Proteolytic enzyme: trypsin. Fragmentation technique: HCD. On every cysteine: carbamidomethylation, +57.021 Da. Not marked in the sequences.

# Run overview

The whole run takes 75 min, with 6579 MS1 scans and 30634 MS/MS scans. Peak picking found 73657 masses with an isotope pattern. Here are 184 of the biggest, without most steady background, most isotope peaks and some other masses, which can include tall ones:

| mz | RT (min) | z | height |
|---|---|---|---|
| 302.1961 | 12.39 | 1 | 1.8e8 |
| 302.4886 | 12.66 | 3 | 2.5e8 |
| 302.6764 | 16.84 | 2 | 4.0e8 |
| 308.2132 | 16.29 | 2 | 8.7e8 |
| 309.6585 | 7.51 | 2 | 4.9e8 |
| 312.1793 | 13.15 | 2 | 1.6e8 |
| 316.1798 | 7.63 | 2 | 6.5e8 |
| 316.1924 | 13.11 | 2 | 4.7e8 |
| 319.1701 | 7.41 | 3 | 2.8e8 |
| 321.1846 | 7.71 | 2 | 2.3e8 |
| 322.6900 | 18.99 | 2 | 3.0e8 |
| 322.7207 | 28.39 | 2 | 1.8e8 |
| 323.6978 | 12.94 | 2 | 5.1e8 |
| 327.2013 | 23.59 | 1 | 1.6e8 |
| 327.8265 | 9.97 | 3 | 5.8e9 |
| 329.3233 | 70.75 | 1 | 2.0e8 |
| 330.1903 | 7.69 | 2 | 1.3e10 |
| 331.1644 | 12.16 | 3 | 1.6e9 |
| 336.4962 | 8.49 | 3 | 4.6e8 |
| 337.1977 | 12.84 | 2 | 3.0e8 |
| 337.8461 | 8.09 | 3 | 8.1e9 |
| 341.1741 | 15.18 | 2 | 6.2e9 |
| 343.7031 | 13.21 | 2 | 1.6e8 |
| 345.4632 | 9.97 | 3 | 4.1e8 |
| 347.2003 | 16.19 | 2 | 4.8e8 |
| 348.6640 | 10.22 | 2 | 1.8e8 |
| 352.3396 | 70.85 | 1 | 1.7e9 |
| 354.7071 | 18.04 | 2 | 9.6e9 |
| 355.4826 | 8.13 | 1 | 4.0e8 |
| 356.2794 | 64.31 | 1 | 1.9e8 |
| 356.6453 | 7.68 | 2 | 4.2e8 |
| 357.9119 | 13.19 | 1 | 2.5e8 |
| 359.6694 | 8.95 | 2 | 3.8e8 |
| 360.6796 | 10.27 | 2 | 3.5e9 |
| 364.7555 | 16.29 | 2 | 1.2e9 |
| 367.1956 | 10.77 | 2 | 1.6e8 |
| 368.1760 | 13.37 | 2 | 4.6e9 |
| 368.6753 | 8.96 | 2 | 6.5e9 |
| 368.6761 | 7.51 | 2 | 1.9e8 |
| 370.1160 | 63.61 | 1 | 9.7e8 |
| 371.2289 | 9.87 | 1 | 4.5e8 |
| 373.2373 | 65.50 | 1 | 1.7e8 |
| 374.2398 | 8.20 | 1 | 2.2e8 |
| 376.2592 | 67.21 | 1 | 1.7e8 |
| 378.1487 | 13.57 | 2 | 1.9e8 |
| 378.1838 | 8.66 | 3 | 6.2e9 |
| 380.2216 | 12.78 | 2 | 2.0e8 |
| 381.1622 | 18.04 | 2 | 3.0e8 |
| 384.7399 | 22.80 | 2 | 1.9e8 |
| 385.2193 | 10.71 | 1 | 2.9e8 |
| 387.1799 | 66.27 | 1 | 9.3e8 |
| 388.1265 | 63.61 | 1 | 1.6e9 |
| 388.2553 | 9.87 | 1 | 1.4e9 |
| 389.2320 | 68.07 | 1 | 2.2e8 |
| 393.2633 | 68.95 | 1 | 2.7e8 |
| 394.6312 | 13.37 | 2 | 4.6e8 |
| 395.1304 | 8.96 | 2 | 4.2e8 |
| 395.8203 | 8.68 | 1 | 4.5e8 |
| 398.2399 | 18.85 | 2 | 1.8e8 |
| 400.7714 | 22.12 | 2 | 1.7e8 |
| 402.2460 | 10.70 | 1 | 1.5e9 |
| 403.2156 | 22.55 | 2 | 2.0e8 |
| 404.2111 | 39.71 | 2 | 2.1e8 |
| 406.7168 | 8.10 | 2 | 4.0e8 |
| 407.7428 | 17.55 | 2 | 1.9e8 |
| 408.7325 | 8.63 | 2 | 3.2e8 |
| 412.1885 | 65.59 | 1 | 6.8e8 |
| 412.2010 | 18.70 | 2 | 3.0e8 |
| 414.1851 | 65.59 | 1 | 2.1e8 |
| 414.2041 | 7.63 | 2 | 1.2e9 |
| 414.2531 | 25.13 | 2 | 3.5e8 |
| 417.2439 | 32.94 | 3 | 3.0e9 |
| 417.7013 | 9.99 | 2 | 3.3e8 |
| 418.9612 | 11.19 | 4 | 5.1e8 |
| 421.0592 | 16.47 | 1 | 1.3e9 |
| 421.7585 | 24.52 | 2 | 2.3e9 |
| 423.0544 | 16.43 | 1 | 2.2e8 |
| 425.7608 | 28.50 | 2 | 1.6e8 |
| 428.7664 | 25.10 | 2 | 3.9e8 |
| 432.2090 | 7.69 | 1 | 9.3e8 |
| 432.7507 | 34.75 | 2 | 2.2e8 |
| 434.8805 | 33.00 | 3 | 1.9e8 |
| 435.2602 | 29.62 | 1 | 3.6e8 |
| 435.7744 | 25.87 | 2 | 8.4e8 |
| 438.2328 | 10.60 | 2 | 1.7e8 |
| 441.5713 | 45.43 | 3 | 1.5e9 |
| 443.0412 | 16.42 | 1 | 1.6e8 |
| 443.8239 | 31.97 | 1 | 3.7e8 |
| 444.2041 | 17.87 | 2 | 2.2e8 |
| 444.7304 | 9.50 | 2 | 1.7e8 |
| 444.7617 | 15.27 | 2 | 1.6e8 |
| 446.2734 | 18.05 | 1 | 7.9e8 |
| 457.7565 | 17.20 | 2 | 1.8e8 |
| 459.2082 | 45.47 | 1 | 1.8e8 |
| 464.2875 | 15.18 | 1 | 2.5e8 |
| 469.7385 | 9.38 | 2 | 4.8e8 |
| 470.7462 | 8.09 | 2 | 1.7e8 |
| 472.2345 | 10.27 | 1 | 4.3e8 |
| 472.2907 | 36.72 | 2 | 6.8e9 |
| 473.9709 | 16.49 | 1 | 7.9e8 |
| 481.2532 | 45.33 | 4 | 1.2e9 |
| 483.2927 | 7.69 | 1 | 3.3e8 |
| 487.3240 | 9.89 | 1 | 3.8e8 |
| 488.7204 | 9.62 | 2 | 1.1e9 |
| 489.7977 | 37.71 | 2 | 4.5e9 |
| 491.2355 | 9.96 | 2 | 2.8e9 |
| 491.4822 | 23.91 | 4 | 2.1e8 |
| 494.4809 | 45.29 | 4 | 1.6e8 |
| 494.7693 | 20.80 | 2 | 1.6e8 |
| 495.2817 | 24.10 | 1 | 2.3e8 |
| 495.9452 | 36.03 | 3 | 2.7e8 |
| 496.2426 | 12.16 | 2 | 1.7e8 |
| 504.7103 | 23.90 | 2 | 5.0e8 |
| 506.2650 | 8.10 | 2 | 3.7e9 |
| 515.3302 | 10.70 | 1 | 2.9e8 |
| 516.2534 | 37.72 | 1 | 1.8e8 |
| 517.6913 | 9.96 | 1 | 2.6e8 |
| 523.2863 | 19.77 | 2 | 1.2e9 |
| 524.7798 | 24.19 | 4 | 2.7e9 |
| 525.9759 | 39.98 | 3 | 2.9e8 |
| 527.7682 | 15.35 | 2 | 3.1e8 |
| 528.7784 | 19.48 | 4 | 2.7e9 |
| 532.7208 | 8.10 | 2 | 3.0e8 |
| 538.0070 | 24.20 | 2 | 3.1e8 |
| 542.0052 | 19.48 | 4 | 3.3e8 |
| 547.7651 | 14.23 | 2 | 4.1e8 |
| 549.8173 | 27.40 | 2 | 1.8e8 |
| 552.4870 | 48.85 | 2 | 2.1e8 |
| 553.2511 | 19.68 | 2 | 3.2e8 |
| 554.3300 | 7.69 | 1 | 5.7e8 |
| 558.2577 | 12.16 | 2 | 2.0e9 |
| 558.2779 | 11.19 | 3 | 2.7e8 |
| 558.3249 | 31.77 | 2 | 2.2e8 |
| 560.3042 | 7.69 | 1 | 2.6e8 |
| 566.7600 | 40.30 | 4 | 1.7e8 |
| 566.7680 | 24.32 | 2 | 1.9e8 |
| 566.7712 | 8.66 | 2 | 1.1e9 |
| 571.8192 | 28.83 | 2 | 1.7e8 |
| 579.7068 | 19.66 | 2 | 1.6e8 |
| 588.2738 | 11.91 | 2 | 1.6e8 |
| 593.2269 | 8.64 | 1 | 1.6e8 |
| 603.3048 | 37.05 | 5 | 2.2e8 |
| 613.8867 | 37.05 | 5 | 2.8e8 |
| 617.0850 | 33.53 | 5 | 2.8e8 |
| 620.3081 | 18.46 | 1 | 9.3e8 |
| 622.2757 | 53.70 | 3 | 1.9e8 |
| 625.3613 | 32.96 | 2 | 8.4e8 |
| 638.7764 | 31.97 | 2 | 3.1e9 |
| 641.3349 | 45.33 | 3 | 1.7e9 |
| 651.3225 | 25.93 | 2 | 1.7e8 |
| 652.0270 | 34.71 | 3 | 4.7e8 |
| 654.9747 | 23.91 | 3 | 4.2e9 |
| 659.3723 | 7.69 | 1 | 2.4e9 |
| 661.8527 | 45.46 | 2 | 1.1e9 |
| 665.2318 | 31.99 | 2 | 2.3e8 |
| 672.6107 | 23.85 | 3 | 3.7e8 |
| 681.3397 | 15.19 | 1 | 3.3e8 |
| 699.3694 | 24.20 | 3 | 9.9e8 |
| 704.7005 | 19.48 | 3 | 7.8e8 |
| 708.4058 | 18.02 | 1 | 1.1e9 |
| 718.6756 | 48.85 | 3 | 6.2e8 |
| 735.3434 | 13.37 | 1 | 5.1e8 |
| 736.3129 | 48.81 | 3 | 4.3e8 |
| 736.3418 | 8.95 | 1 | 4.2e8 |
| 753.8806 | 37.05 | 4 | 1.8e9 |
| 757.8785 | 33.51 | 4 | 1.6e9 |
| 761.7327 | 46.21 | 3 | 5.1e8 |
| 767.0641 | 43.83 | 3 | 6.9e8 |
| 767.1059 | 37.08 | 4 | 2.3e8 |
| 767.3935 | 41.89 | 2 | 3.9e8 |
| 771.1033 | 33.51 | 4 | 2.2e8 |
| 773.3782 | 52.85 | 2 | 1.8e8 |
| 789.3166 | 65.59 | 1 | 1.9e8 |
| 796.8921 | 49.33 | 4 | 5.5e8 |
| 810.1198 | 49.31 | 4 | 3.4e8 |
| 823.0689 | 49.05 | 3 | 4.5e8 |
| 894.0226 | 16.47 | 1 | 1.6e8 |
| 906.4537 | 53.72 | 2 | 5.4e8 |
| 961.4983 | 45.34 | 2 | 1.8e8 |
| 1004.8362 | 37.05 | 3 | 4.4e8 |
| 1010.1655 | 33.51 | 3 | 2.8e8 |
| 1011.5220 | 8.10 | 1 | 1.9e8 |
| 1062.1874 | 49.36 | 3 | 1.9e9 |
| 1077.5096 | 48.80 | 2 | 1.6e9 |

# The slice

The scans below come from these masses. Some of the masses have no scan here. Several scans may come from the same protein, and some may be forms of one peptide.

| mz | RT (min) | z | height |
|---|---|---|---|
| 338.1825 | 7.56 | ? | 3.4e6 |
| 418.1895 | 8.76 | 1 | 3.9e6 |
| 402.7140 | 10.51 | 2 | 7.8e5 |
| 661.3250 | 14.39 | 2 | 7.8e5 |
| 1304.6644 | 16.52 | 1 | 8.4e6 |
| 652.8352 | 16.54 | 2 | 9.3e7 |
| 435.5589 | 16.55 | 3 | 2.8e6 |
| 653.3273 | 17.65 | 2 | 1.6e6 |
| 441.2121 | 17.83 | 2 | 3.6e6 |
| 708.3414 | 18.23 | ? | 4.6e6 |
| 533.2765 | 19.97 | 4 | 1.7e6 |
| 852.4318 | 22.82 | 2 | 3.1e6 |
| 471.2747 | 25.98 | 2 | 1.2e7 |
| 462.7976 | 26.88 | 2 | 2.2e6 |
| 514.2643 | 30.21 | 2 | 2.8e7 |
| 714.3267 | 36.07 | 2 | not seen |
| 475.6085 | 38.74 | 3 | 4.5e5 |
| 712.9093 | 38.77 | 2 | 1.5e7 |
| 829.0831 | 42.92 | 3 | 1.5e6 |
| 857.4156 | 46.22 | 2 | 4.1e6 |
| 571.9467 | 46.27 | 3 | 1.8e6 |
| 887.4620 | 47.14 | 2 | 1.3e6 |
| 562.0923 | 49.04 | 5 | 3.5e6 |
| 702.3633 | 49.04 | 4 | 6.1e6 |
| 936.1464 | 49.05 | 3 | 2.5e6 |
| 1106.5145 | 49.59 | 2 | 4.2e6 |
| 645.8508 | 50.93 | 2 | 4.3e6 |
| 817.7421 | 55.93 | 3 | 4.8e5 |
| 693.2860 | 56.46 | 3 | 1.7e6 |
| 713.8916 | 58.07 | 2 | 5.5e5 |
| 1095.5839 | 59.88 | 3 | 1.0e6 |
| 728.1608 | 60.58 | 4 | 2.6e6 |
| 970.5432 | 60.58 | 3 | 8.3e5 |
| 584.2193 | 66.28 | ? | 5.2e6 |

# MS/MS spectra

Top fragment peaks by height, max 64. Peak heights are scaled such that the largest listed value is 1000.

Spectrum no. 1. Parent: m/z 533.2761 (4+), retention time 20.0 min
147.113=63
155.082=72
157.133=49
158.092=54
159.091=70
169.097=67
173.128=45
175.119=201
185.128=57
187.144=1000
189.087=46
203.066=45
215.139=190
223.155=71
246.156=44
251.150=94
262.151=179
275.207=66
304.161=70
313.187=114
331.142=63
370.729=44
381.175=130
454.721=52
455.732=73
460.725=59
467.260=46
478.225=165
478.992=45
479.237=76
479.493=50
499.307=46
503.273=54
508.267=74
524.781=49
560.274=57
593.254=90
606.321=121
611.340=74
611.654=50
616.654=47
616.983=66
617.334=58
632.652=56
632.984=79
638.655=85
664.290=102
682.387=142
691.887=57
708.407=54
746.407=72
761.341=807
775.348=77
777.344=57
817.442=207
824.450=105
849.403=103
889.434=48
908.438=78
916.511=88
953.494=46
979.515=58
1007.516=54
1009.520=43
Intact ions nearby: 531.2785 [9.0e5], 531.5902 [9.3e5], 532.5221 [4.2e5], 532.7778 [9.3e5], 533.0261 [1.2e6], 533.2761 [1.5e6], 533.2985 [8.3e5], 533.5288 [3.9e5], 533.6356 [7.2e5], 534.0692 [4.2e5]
Ion assignments:
ion	m/z
y1	175.12
y2	304.16
y9 2+	560.27
b3	313.19
y1-NH3	158.09
Candidate sequences:
1) VVNVGDVVEVMVLDIDEER as its M+1 isotope, 0.65
2) something else, 0.35

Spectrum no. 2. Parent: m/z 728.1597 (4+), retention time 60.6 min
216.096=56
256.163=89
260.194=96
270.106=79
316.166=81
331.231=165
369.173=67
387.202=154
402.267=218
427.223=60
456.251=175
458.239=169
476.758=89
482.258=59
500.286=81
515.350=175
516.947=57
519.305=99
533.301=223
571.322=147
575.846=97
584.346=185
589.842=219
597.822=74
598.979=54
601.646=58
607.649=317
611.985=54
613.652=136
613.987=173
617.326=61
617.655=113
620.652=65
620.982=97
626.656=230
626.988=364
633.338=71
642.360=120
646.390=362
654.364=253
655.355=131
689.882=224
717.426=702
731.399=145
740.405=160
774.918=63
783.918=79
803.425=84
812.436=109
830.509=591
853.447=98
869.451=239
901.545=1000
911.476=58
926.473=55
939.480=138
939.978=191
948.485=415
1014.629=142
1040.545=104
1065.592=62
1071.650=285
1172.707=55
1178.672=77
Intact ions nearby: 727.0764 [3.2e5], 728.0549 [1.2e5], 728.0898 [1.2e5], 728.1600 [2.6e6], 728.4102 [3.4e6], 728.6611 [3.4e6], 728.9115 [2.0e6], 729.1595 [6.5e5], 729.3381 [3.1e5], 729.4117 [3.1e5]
Ion assignments:
ion	m/z
y2	260.19
y3	331.23
y4	402.27
y5	515.35
y6	646.39
y7	717.43
y8	830.51
y9	901.55
y10	1014.63
y11	1071.65
b4	456.25
b5	584.35
b8	853.45
b8 2+	427.22
b9 2+	476.76
b10	1065.59
b10 2+	533.30
b11	1178.67
b11 2+	589.84
b12 2+	654.36
b13 2+	689.88
b14 2+	740.41
b15 2+	783.92
b16 2+	812.44
b17 2+	869.45
b18 3+	613.65
b19 2+	948.49
b21 2+	1040.55
b14-H2O 2+	731.40
b15-H2O 2+	774.92
b16-H2O 2+	803.43
b19-H2O 2+	939.48
b19-NH3 2+	939.98
NT internal	216.10
ALA internal	256.16
PGD internal	270.11
LAM internal	316.17
PGDV internal	369.17
ALAM internal	387.20
PGDVL internal	482.26
b18 3+ isotope	613.99
Candidate sequences:
1) RGEIKPGDVLIEATSGNTGIALAMIAALK, 0.99

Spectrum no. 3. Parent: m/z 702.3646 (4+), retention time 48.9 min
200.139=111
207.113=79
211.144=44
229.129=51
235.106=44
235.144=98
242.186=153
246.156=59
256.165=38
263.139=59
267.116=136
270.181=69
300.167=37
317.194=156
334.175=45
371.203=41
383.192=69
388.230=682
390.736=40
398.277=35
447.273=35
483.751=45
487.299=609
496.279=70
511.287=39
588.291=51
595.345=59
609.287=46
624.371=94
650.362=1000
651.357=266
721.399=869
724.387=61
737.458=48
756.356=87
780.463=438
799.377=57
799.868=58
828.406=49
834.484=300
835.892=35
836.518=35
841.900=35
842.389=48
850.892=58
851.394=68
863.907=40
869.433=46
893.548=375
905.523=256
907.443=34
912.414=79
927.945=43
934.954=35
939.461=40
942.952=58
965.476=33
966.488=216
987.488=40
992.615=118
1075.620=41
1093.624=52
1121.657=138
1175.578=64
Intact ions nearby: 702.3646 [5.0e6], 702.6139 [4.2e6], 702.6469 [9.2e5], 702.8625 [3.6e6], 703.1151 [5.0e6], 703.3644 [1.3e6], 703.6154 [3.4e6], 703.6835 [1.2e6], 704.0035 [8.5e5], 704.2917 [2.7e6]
Ion assignments:
ion	m/z
y2	246.16
y3	317.19
y4	388.23
y5	487.30
y6	650.36
y7	721.40
y8	834.48
y9	905.52
y11	1075.62
b3	270.18
b4	398.28
b8	780.46
b8 2+	390.74
b9	893.55
b9 2+	447.27
b10	992.62
y2-NH3	229.13
y3-NH3	300.17
y4-NH3	371.20
b19-NH3 2+	942.95
a3	242.19
AY-CO internal	207.11
AY internal	235.11
YV-CO internal	235.14
ALA internal	256.17
YV internal	263.14
AYV internal	334.18
PGVE internal	383.19
PGVEL internal	496.28
PGVELV internal	595.35
Candidate sequences:
1) GVLKPGVELVEPTSGNTGIALAYVAAAR with an iron(III) ion in place of three protons (+52.911 Da) (unlocalised), 0.90

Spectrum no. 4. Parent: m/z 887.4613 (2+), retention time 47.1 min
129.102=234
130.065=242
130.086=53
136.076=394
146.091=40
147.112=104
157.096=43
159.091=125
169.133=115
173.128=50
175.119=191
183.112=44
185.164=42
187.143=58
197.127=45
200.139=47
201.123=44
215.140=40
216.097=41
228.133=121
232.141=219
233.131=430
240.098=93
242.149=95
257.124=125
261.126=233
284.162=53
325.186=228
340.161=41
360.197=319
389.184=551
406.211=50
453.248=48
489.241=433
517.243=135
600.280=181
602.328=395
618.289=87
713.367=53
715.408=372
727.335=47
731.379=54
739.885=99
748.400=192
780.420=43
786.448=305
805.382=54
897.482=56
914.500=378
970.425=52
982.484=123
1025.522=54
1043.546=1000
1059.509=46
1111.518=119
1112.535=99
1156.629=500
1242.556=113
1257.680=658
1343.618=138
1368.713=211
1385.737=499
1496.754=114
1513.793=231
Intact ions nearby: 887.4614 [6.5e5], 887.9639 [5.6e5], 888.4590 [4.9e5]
Ion assignments: nothing assigned
Candidate sequences: no confident match

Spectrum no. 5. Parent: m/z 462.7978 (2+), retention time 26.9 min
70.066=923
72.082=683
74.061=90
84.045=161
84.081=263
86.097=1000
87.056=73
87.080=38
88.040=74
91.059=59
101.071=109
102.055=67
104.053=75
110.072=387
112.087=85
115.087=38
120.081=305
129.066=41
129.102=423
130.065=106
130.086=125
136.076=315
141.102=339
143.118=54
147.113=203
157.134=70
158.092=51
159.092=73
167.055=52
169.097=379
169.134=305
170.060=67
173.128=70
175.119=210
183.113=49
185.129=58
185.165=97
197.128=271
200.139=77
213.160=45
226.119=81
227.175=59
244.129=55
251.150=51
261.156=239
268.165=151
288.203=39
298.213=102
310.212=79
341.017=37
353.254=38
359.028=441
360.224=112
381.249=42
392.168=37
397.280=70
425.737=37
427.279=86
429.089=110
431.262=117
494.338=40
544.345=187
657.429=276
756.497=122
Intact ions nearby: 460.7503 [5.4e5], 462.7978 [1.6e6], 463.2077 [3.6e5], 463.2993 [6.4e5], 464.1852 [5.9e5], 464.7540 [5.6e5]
Ion assignments:
ion	m/z
y1	147.11
y2	261.16
y3	360.22
y4	431.26
y5	544.35
y6	657.43
y7	756.50
y8 2+	427.28
b2	169.10
b3	268.17
b4	381.25
b5	494.34
y1-H2O	129.10
y1-NH3	130.09
y2-NH3	244.13
a2	141.10
a4	353.25
LA-CO internal	157.13
PV-CO internal	169.13
LA internal	185.13
VI-CO internal	185.17
PV internal	197.13
VI internal	213.16
IL internal	227.18
ILA internal	298.21
PVI internal	310.21
VILA internal	397.28
immonium P	70.07
immonium V	72.08
immonium K-NH3	84.08
immonium L/I	86.10
immonium N	87.06
Candidate sequences:
1) APVILAVNK, 0.99

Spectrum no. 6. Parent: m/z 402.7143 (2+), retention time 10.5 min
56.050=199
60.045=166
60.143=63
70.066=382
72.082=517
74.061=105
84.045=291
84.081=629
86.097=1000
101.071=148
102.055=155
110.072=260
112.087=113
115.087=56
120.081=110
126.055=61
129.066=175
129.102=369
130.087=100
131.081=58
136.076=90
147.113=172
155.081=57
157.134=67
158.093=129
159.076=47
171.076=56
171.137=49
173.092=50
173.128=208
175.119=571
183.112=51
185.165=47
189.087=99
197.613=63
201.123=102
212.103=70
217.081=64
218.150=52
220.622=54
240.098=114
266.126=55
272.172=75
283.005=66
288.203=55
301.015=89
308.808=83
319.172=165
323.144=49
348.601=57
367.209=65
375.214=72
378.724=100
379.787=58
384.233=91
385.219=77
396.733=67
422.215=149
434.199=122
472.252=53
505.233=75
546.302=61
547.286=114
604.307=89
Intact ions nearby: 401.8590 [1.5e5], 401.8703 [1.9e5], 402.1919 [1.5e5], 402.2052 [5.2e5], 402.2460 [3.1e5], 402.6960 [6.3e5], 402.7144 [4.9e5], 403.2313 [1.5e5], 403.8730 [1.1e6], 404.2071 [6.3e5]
Ion assignments:
ion	m/z
y1	175.12
y4	505.23
y5	604.31
b2	201.12
y1-NH3	158.09
b2-H2O	183.11
a2	173.13
immonium S	60.05
immonium V	72.08
immonium T	74.06
immonium E-H2O	84.05
immonium E	102.06
immonium R-NH3	112.09
Candidate sequences:
1) VTVESNR, 0.70
2) something else, 0.30

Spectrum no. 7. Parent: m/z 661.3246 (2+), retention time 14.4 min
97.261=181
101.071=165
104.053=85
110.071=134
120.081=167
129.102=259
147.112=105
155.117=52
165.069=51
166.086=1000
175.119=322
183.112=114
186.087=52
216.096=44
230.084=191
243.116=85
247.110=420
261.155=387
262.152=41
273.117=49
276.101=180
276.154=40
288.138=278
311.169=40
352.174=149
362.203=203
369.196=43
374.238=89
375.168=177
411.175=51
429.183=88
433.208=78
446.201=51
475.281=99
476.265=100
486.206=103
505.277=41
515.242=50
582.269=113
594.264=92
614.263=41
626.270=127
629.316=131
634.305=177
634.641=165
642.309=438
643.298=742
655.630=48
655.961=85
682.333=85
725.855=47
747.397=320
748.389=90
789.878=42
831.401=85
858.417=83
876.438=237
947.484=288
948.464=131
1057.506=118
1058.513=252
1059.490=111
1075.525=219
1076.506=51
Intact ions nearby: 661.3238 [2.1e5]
Ion assignments:
ion	m/z
y1	147.11
y2	261.16
y3	362.20
y4	475.28
y7	747.40
y8	876.44
y9	947.48
y10	1075.53
b2	247.11
b3	375.17
b4	446.20
y1-H2O	129.10
y8-H2O	858.42
y10-NH3	1058.51
b2-CH4SO	183.11
b3-CH4SO	311.17
b4-NH3	429.18
b6-H2O	614.26
GSQ internal	273.12
immonium Q	101.07
immonium M	104.05
Candidate sequences:
1) VM(+15.99)QAQ(+0.98)GSQLTNK, 0.95

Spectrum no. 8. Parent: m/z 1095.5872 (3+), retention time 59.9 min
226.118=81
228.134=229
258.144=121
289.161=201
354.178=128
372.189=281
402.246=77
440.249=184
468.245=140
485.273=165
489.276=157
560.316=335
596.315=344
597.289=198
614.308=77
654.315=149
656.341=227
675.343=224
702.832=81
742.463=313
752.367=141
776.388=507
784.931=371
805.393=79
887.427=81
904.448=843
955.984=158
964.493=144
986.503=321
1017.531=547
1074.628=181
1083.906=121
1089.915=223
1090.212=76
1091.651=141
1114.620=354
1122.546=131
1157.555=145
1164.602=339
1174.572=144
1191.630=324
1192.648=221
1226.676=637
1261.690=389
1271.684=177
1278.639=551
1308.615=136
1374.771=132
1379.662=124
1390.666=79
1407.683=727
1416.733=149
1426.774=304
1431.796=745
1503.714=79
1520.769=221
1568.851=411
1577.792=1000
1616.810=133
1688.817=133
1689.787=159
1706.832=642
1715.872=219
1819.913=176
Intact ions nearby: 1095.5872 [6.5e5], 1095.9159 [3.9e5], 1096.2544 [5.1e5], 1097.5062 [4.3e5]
Ion assignments:
ion	m/z
y7	742.46
y11	1114.62
y12	1261.69
y13	1374.77
y14	1431.80
y15	1568.85
y15 2+	784.93
b4	372.19
b18 2+	955.98
b4-H2O	354.18
p-NH3 3+	1089.92
GSL internal	258.14
Candidate sequences:
1) AQTAQNLHNNSP(+15.99)IVLVHGLFGSLDNLGVLAR, 0.15
2) AQTAQNLH(+15.99)NNSPIVLVHGLFGSLDNLGVLAR, 0.15
3) something else, 0.70

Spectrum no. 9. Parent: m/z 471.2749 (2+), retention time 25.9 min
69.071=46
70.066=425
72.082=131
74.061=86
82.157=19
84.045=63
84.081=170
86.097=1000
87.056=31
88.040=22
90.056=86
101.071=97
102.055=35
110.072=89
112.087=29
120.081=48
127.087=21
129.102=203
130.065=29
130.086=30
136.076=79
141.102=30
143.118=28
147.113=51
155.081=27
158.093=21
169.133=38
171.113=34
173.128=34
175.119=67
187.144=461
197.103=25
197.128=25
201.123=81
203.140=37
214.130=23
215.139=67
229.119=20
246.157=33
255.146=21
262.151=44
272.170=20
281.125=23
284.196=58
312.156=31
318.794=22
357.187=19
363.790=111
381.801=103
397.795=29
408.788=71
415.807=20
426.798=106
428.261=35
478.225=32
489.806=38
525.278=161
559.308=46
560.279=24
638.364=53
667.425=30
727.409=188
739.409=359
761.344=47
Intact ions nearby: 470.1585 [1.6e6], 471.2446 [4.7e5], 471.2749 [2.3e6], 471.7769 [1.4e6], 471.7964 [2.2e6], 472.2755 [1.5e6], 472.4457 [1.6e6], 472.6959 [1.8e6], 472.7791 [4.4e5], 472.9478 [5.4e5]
Ion assignments:
ion	m/z
y1	90.06
y2	203.14
y7	727.41
b2	215.14
b4	428.26
b7	739.41
b2-H2O	197.13
a1	74.06
a2	187.14
LG-CO internal	143.12
LG internal	171.11
DI-CO internal	201.12
GR internal	214.13
DI internal	229.12
PVD internal	312.16
immonium P	70.07
immonium V	72.08
immonium L/I	86.10
immonium D	88.04
immonium R-NH3	112.09
Candidate sequences:
1) TLGRPVDIA, 0.90

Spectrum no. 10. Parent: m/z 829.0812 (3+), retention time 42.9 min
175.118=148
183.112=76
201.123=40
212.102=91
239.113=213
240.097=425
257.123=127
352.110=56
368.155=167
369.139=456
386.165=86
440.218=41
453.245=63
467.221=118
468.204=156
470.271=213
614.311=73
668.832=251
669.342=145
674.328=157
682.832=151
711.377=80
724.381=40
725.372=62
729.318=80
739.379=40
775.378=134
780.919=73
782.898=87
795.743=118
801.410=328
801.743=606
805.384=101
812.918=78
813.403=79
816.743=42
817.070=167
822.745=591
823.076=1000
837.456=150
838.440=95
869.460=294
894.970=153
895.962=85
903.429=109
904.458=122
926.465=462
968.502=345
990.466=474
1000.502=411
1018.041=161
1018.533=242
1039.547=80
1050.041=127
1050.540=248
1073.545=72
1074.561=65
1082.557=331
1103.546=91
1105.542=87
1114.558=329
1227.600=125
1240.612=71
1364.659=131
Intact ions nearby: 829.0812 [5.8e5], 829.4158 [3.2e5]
Ion assignments:
ion	m/z
y1	175.12
y4	470.27
y6	674.33
y7	775.38
y8	903.43
y9	990.47
y10	1103.55
y11	1240.61
y14 2+	812.92
y15 2+	869.46
y17 2+	1000.50
y18 2+	1050.04
y19 2+	1114.56
b2	257.12
b3	386.17
y4-NH3	453.25
y7-CH4SO	711.38
y9-CH4SO	926.47
y10-CH4SO	1039.55
y14-CH4SO 2+	780.92
y15-CH4SO 2+	837.46
y17-CH4SO 2+	968.50
y18-CH4SO 2+	1018.04
y19-CH4SO 2+	1082.56
y19-H2O 2+	1105.54
b2-H2O	239.11
b2-NH3	240.10
b3-H2O	368.16
b3-NH3	369.14
b4-H2O	467.22
b4-NH3	468.20
b6-H2O	729.32
b10-NH3	1227.60
b10-NH3 2+	614.31
b11-NH3	1364.66
b11-NH3 2+	682.83
b12-NH3 2+	739.38
b13-NH3 2+	782.90
p-H2O 3+	822.75
p-NH3 3+	823.08
IS-H2O internal	183.11
IS internal	201.12
y18 2+ isotope	1050.54
Candidate sequences:
1) QQEVFDLIRDHISQTGM(+15.99)PPTR as its M+1 isotope, 0.99

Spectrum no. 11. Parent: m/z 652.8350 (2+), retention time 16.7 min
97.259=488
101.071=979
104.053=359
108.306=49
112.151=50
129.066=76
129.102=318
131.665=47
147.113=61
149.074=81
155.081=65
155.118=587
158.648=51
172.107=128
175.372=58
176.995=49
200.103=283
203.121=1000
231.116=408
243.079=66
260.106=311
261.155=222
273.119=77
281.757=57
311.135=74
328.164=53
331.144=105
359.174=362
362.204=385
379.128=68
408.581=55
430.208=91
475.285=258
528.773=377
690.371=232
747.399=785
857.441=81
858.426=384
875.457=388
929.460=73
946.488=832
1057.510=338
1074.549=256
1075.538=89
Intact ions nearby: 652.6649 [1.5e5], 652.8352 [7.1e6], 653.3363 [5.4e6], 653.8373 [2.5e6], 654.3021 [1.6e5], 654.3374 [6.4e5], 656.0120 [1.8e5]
Compared with scan 7, the neutral mass is about 16.98 Da lighter. Recurring here: scan 7's y1, y2, y3, y4 and y7.
Ion assignments:
ion	m/z
y1	147.11
y2	261.16
y3	362.20
y4	475.29
y6	690.37
y7	747.40
y8	875.46
y9	946.49
y10	1074.55
b2	231.12
b3	359.17
b4	430.21
y1-H2O	129.10
y8-H2O	857.44
y8-NH3	858.43
y9-NH3	929.46
y10-NH3	1057.51
y10-H2O 2+	528.77
a2	203.12
QA-CO internal	172.11
QA internal	200.10
MQ internal	260.11
QGS internal	273.12
QAQ internal	328.16
MQA internal	331.14
immonium Q	101.07
immonium M	104.05
Candidate sequences:
1) VMQAQGSQLTNK, 0.99

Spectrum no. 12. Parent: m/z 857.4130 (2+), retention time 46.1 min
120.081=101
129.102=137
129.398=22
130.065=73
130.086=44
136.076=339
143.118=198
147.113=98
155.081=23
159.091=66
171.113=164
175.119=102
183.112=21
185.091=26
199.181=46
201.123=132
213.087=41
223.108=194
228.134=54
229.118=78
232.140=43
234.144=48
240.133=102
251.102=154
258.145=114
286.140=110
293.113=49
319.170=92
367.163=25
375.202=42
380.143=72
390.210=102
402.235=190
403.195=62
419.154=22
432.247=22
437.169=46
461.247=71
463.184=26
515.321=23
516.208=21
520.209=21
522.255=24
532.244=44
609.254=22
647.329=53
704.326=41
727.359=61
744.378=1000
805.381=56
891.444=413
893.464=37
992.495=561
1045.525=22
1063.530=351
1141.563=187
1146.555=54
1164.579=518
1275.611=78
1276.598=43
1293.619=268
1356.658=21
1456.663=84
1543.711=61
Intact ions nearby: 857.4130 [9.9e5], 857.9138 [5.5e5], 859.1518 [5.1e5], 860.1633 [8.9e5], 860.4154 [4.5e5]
Ion assignments:
ion	m/z
y1	175.12
y2	232.14
y3	319.17
y4	390.21
y5	461.25
y6	647.33
y7	744.38
y8	891.44
y9	992.50
y10	1063.53
y11	1164.58
y12	1293.62
y14	1543.71
b2	171.11
b3	258.15
y7-NH3	727.36
y10-H2O	1045.53
y11-H2O	1146.56
y12-H2O	1275.61
y12-NH3	1276.60
b3-H2O	240.13
b4-H2O	403.20
b5-H2O	532.24
b7-H2O	704.33
b8-H2O	805.38
a2	143.12
IS-H2O internal	183.11
IS internal	201.12
SY-CO internal	223.11
SY internal	251.10
YE internal	293.11
SYE internal	380.14
immonium F	120.08
immonium Y	136.08
immonium W	159.09
Candidate sequences:
1) GISYETATFPWAASGR, 0.99

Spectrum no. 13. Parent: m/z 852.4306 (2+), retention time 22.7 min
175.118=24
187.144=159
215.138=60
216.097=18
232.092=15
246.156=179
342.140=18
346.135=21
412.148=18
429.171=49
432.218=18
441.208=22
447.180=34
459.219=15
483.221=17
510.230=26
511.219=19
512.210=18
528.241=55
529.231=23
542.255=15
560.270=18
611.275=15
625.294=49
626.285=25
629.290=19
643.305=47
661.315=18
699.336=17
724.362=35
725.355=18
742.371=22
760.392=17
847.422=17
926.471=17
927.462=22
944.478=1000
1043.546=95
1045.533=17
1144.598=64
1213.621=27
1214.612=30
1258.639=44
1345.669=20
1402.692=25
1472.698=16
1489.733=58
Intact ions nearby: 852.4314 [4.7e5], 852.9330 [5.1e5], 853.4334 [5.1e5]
Ion assignments: nothing assigned
Candidate sequences: no peptide assigned

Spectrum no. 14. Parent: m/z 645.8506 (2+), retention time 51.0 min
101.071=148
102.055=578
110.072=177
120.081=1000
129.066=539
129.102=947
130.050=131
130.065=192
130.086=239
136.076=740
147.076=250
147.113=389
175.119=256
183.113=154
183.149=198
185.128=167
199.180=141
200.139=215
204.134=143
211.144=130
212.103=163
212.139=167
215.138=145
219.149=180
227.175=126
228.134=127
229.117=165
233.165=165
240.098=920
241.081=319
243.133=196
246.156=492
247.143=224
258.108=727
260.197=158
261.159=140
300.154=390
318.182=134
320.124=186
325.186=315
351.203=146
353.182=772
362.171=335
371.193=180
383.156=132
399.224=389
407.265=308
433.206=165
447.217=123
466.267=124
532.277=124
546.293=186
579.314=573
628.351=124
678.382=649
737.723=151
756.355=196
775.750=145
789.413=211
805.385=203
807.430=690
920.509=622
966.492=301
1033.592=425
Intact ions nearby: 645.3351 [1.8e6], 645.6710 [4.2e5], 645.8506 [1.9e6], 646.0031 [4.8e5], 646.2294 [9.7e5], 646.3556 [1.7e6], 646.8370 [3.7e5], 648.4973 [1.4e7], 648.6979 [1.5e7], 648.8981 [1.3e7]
Ion assignments:
ion	m/z
y1	147.11
y2	260.20
y3	407.27
y5	579.31
y6	678.38
y7	807.43
y8	920.51
y9	1033.59
b2	258.11
b3	371.19
y1-H2O	129.10
y1-NH3	130.09
y7-H2O	789.41
b2-H2O	240.10
b2-NH3	241.08
b3-H2O	353.18
b4-H2O	466.27
a1	102.06
LL-CO internal	199.18
LE-CO internal	215.14
LL internal	227.18
EV internal	229.12
FL-CO internal	233.17
LE internal	243.13
FL internal	261.16
GDF internal	320.12
LEVG internal	399.22
GDFL internal	433.21
immonium Q	101.07
immonium F	120.08
Candidate sequences:
1) EQLLEVGDFLK, 0.99

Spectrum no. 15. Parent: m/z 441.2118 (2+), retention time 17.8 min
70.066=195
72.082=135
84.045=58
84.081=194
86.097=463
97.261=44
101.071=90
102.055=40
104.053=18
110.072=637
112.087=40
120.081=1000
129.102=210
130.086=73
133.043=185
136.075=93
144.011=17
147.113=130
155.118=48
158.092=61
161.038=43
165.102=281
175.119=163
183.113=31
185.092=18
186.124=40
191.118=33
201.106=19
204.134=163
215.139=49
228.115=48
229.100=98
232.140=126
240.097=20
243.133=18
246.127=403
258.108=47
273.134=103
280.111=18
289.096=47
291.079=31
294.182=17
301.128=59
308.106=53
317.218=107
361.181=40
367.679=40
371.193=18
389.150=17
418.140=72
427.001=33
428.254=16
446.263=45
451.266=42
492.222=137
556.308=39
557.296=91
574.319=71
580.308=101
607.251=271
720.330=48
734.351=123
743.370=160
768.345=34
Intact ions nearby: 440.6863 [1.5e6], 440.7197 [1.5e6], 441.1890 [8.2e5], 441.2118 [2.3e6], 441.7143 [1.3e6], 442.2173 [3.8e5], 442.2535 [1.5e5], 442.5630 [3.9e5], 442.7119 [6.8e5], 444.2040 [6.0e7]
Ion assignments:
ion	m/z
y1	147.11
y2	204.13
y3	317.22
y4	446.26
y5	574.32
y6	734.35
y6 2+	367.68
b2	308.11
y1-H2O	129.10
y1-NH3	130.09
y2-H2O	186.12
y4-H2O	428.25
y5-H2O	556.31
y5-NH3	557.30
a2	280.11
QEL internal	371.19
CQE internal	418.14
immonium E-H2O	84.05
immonium K-NH3	84.08
immonium L/I	86.10
immonium Q	101.07
immonium E	102.06
immonium F	120.08
immonium C(cam)	133.04
Candidate sequences:
1) FCQELGK, 0.99
Another precursor seems to contribute: CLDMEGR, 2+, precursor 440.69. Ions: y1 175.12, y2 232.14, y3 361.18, b3 389.15, y4 492.22, y5 607.25, y6 720.33

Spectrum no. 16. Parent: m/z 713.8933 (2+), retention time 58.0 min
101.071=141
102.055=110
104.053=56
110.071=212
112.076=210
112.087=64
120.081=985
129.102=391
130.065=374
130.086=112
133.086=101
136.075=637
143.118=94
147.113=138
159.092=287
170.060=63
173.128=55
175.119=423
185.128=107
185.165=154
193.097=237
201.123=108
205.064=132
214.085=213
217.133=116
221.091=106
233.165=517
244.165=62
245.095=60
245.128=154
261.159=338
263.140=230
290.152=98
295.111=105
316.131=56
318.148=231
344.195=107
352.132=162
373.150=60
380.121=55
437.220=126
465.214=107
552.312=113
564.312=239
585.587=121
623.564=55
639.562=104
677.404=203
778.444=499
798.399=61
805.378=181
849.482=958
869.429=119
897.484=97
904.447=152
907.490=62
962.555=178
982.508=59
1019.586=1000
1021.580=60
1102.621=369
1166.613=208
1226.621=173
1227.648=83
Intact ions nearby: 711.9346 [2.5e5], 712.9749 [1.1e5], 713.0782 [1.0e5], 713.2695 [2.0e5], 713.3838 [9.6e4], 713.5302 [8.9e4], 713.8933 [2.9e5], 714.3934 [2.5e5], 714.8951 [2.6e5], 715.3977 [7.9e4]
Ion assignments:
ion	m/z
y1	175.12
y4	564.31
y6	778.44
y7	849.48
y9	1019.59
y10	1166.61
b2	261.16
b4	465.21
y10-CH4SO	1102.62
b3-CH4SO	344.20
a2	233.17
a4	437.22
LA internal	185.13
M(+15.99)G internal	205.06
FM(+15.99) internal	295.11
M(+15.99)GL internal	318.15
FM(+15.99)G internal	352.13
immonium E	102.06
immonium M	104.05
immonium R-NH3	112.09
immonium F	120.08
Candidate sequences:
1) IFM(+15.99)GLATIFLER, 0.99

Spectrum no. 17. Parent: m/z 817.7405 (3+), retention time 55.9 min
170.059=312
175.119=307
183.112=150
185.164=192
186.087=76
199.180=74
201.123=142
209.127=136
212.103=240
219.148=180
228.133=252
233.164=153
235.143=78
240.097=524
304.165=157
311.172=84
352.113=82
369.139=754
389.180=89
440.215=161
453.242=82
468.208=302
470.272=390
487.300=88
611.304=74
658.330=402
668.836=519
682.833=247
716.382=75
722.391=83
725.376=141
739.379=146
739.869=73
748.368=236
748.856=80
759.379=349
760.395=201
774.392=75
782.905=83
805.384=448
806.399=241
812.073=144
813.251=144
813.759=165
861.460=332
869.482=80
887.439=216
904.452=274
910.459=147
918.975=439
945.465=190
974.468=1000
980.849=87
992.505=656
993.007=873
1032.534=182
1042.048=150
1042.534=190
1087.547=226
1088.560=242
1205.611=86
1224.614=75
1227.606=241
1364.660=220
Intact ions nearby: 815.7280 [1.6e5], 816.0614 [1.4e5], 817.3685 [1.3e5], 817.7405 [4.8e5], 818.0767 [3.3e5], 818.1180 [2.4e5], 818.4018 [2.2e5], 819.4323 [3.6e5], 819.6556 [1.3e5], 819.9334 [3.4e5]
Ion assignments:
ion	m/z
y1	175.12
y4	470.27
y6	658.33
y7	759.38
y8	887.44
y9	974.47
y10	1087.55
y11	1224.61
y13 2+	748.37
y15 2+	861.46
y16 2+	918.98
y17 2+	992.51
y18 2+	1042.05
b2	240.10
b3	369.14
b4	468.21
b10	1227.61
b11	1364.66
b11 2+	682.83
b12 2+	739.38
y4-NH3	453.24
y13-NH3 2+	739.87
y16-NH3 2+	910.46
b3-NH3	352.11
a2	212.10
a4	440.22
p-NH3 3+	812.07
IS-H2O internal	183.11
IS internal	201.12
y17 2+ isotope	993.01
y10 isotope	1088.56
Candidate sequences:
1) (-17.03)-QQEVFDLIRDHISQTGMPPTR, 0.99

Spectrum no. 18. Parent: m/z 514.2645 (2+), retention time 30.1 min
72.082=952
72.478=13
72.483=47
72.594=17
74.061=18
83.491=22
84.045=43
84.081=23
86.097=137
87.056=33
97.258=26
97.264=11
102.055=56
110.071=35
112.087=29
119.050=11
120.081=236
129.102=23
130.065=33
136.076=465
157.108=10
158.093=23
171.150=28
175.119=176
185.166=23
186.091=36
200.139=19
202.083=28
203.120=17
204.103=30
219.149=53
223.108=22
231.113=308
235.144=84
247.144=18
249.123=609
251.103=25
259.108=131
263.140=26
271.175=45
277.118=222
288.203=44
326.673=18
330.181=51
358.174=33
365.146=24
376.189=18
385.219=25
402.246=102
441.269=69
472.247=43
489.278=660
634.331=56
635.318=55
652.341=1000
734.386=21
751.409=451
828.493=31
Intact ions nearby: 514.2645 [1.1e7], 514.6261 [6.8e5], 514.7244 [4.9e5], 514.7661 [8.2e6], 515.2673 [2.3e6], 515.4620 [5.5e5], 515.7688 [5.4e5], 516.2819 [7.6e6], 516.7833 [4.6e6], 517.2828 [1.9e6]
Ion assignments:
ion	m/z
y1	175.12
y2	288.20
y3	402.25
y4	489.28
y5	652.34
y5 2+	326.67
y6	751.41
b2	277.12
b3	376.19
y1-H2O	157.11
y1-NH3	158.09
y2-NH3	271.18
y3-NH3	385.22
y4-NH3	472.25
y5-H2O	634.33
y5-NH3	635.32
y6-NH3	734.39
b2-H2O	259.11
b3-H2O	358.17
a1	102.06
a2	249.12
SN internal	202.08
FV-CO internal	219.15
YS-CO internal	223.11
VY-CO internal	235.14
FV internal	247.14
YS internal	251.10
VY internal	263.14
YSN internal	365.15
immonium V	72.08
immonium E-H2O	84.05
immonium L/I	86.10
immonium N	87.06
immonium R-NH3	112.09
immonium F	120.08
immonium Y	136.08
Candidate sequences:
1) EFVYSNLR, 0.99

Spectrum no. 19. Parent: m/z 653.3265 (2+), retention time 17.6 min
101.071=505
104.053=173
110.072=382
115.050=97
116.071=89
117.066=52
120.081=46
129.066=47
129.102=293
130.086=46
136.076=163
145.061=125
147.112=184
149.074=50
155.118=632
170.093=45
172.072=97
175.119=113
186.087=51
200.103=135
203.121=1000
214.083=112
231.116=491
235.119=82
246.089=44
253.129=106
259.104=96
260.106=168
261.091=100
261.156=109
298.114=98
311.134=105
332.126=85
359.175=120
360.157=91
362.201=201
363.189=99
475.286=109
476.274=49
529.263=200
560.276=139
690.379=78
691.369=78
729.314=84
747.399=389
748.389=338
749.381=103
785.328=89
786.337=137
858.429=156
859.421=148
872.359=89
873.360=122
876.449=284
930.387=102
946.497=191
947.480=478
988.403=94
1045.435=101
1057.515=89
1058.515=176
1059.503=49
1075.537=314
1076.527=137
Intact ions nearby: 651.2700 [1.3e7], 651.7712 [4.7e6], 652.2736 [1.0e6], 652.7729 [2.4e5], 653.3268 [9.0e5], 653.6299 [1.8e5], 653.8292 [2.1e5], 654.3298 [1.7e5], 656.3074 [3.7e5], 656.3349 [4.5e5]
Compared with scan 11, the neutral mass is about 0.98 Da heavier. The peaks in common include that scan's b2, b3, y1, y2, y3, y4, y6 and y7. Shifted by that mass: scan 11's y8 to 876.45, y9 to 947.48, y10 to 1075.54.
Ion assignments:
ion	m/z
y1	147.11
y2	261.16
y3	362.20
y4	475.29
y6	690.38
y7	747.40
y8	876.45
y9	947.48
y10	1075.54
b2	231.12
b3	359.18
y1-H2O	129.10
y1-NH3	130.09
y8-H2O	858.43
y8-NH3	859.42
y10-H2O	1057.52
y10-NH3	1058.52
y10-H2O 2+	529.26
a2	203.12
GS-CO internal	117.07
GS internal	145.06
QA internal	200.10
MQ internal	260.11
immonium Q	101.07
immonium M	104.05
Candidate sequences:
1) VMQAQ(+0.98)GSQLTNK, 0.80
2) VMQAQGSQ(+0.98)LTNK, 0.15

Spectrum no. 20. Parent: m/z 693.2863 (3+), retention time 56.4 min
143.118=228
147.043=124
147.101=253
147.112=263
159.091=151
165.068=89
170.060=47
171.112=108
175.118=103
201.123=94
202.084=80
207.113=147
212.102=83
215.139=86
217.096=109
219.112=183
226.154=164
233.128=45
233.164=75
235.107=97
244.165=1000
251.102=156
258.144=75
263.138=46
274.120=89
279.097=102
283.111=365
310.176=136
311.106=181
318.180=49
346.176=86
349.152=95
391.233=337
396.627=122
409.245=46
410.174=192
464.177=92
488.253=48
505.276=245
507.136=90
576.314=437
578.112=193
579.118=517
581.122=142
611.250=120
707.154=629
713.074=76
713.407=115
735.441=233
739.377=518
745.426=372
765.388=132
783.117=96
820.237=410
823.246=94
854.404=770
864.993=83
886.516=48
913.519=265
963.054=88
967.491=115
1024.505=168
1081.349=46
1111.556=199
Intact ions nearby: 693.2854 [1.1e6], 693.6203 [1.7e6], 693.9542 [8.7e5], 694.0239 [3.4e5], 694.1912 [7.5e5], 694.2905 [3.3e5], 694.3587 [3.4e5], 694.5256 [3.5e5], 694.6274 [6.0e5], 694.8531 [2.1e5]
Ion assignments:
ion	m/z
y1	147.11
y2	244.17
y3	391.23
y4	505.28
y5	576.31
y6	739.38
y7	854.40
y8	967.49
y9	1024.51
b2	311.11
b3	410.17
b4	578.11
b5	707.15
b6	820.24
y2-H2O	226.15
y4-NH3	488.25
b3-CH4SO	346.18
a2	283.11
GL-CO internal	143.12
GL internal	171.11
FS-CO internal	207.11
FS-H2O internal	217.10
FS internal	235.11
DY-CO internal	251.10
SGL internal	258.14
YV internal	263.14
DY internal	279.10
YAN internal	349.15
DYAN internal	464.18
Candidate sequences:
1) M(+15.99)YVDEIFSGLDYANFPK with an iron(III) ion in place of three protons (+52.911 Da); the site is not settled, 0.90

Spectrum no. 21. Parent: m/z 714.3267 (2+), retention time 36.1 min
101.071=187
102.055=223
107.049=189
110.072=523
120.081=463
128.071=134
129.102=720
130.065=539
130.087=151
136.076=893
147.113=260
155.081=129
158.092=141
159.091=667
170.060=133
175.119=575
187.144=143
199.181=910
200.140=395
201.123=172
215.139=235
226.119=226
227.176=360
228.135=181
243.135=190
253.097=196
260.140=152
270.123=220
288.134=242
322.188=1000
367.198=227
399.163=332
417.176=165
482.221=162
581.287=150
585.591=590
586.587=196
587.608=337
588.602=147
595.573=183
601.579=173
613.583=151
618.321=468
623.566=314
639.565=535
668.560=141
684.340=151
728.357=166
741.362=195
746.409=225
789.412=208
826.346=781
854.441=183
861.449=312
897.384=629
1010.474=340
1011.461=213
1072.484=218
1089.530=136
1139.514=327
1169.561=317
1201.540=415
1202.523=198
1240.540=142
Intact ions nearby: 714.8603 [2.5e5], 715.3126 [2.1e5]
Ion assignments:
ion	m/z
y1	175.12
y2	322.19
y7	826.35
y8	897.38
y9	1010.47
y10	1139.51
b2	288.13
b3	417.18
y1-NH3	158.09
b2-H2O	270.12
b3-H2O	399.16
a2	260.14
immonium E	102.06
immonium F	120.08
immonium W	159.09
Candidate sequences:
1) WTELAGCTADFR as its M+1 isotope, 0.90

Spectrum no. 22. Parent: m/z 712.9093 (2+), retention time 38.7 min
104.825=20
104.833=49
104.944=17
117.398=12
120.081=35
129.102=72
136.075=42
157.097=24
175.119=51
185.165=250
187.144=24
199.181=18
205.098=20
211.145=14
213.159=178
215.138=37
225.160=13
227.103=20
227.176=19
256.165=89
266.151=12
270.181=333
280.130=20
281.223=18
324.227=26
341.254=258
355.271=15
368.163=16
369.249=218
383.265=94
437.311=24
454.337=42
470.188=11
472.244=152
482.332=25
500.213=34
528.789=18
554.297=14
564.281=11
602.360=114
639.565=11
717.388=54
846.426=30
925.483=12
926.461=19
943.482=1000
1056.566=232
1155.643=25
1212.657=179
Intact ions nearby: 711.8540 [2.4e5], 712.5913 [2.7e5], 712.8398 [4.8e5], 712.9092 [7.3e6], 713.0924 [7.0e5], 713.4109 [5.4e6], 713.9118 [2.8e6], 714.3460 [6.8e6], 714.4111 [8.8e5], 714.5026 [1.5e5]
Ion assignments:
ion	m/z
y1	175.12
y5	602.36
y6	717.39
y7	846.43
y8	943.48
y8 2+	472.24
y9	1056.57
y9 2+	528.79
y10	1155.64
y11	1212.66
b2	213.16
b3	270.18
b4	369.25
b5	482.33
y8-NH3	926.46
a2	185.17
a4	341.25
a5	454.34
VG-CO internal	129.10
VG internal	157.10
IP internal	211.15
PE internal	227.10
VGV internal	256.17
PEDQ internal	470.19
Candidate sequences:
1) LVGVIPEDQSVLR, 0.99

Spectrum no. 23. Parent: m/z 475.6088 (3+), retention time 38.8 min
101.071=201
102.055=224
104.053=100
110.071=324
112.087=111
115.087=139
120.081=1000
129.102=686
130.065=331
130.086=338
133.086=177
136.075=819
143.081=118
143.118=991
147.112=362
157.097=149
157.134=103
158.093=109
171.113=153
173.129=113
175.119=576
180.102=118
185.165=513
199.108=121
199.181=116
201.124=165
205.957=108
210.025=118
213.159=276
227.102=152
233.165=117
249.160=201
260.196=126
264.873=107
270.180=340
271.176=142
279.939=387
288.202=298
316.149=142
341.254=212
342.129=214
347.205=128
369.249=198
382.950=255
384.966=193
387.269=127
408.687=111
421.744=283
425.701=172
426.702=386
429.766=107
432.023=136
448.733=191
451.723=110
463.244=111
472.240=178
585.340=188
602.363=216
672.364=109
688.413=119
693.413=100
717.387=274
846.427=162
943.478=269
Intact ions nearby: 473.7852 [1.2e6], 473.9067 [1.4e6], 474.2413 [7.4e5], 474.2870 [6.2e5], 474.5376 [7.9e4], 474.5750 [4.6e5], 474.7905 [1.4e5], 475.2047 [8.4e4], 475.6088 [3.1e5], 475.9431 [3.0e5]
Same neutral mass as scan 22, in a different charge state and at about the same time. Shared peaks include that scan's b3, b4, y1, y5, y6, y7, y8 and y8 2+.
Ion assignments:
ion	m/z
y1	175.12
y2	288.20
y3	387.27
y5	602.36
y6	717.39
y7	846.43
y8	943.48
y8 2+	472.24
b2	213.16
b3	270.18
b4	369.25
y1-NH3	158.09
y2-NH3	271.18
y5-NH3	585.34
y8-H2O 2+	463.24
a2	185.17
a4	341.25
PED internal	342.13
immonium Q	101.07
immonium E	102.06
immonium R-NH3	112.09
Candidate sequences:
1) LVGVIPEDQSVLR, 0.99

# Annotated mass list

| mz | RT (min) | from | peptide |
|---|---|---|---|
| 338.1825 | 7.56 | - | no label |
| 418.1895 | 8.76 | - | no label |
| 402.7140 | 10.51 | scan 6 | VTVESNR (uncertain) |
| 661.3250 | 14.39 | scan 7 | VM(+15.99)QAQ(+0.98)GSQLTNK |
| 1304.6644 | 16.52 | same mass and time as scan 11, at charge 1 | VMQAQGSQLTNK |
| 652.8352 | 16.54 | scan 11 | VMQAQGSQLTNK |
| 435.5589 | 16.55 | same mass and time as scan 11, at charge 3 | VMQAQGSQLTNK |
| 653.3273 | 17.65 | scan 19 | VMQAQ(+0.98)GSQLTNK (site uncertain) |
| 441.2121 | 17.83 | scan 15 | FCQELGK |
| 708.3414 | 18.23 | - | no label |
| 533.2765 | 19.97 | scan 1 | VVNVGDVVEVMVLDIDEER as its M+1 isotope (uncertain) |
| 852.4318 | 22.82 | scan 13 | no label |
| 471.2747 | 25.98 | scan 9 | TLGRPVDIA |
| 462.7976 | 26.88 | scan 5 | APVILAVNK |
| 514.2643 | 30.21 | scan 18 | EFVYSNLR |
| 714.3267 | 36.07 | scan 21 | WTELAGCTADFR as its M+1 isotope |
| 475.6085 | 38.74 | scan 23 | LVGVIPEDQSVLR |
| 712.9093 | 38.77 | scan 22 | LVGVIPEDQSVLR |
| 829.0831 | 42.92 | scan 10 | QQEVFDLIRDHISQTGM(+15.99)PPTR as its M+1 isotope |
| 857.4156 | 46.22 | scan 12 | GISYETATFPWAASGR |
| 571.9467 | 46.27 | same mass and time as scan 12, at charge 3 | GISYETATFPWAASGR |
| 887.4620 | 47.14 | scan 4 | no label |
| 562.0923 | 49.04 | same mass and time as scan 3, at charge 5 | GVLKPGVELVEPTSGNTGIALAYVAAAR plus an iron(III) ion in place of three protons (+52.911 Da), site not determined |
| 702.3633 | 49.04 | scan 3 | GVLKPGVELVEPTSGNTGIALAYVAAAR with an iron(III) ion in place of three protons (+52.911 Da) (unlocalised) |
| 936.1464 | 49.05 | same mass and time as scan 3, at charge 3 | GVLKPGVELVEPTSGNTGIALAYVAAAR plus an iron(III) ion in place of three protons (+52.911 Da), site not determined |
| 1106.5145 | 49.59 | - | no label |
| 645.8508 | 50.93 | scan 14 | EQLLEVGDFLK |
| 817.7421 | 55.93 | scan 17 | (-17.03)-QQEVFDLIRDHISQTGMPPTR |
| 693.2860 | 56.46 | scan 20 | M(+15.99)YVDEIFSGLDYANFPK with an iron(III) ion in place of three protons (+52.911 Da) (unlocalised) |
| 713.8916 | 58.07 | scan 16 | IFM(+15.99)GLATIFLER |
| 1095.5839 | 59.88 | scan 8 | AQTAQNLHNNSP(+15.99)IVLVHGLFGSLDNLGVLAR (only a guess) |
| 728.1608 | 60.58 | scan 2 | RGEIKPGDVLIEATSGNTGIALAMIAALK |
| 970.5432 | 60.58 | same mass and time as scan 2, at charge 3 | RGEIKPGDVLIEATSGNTGIALAMIAALK |
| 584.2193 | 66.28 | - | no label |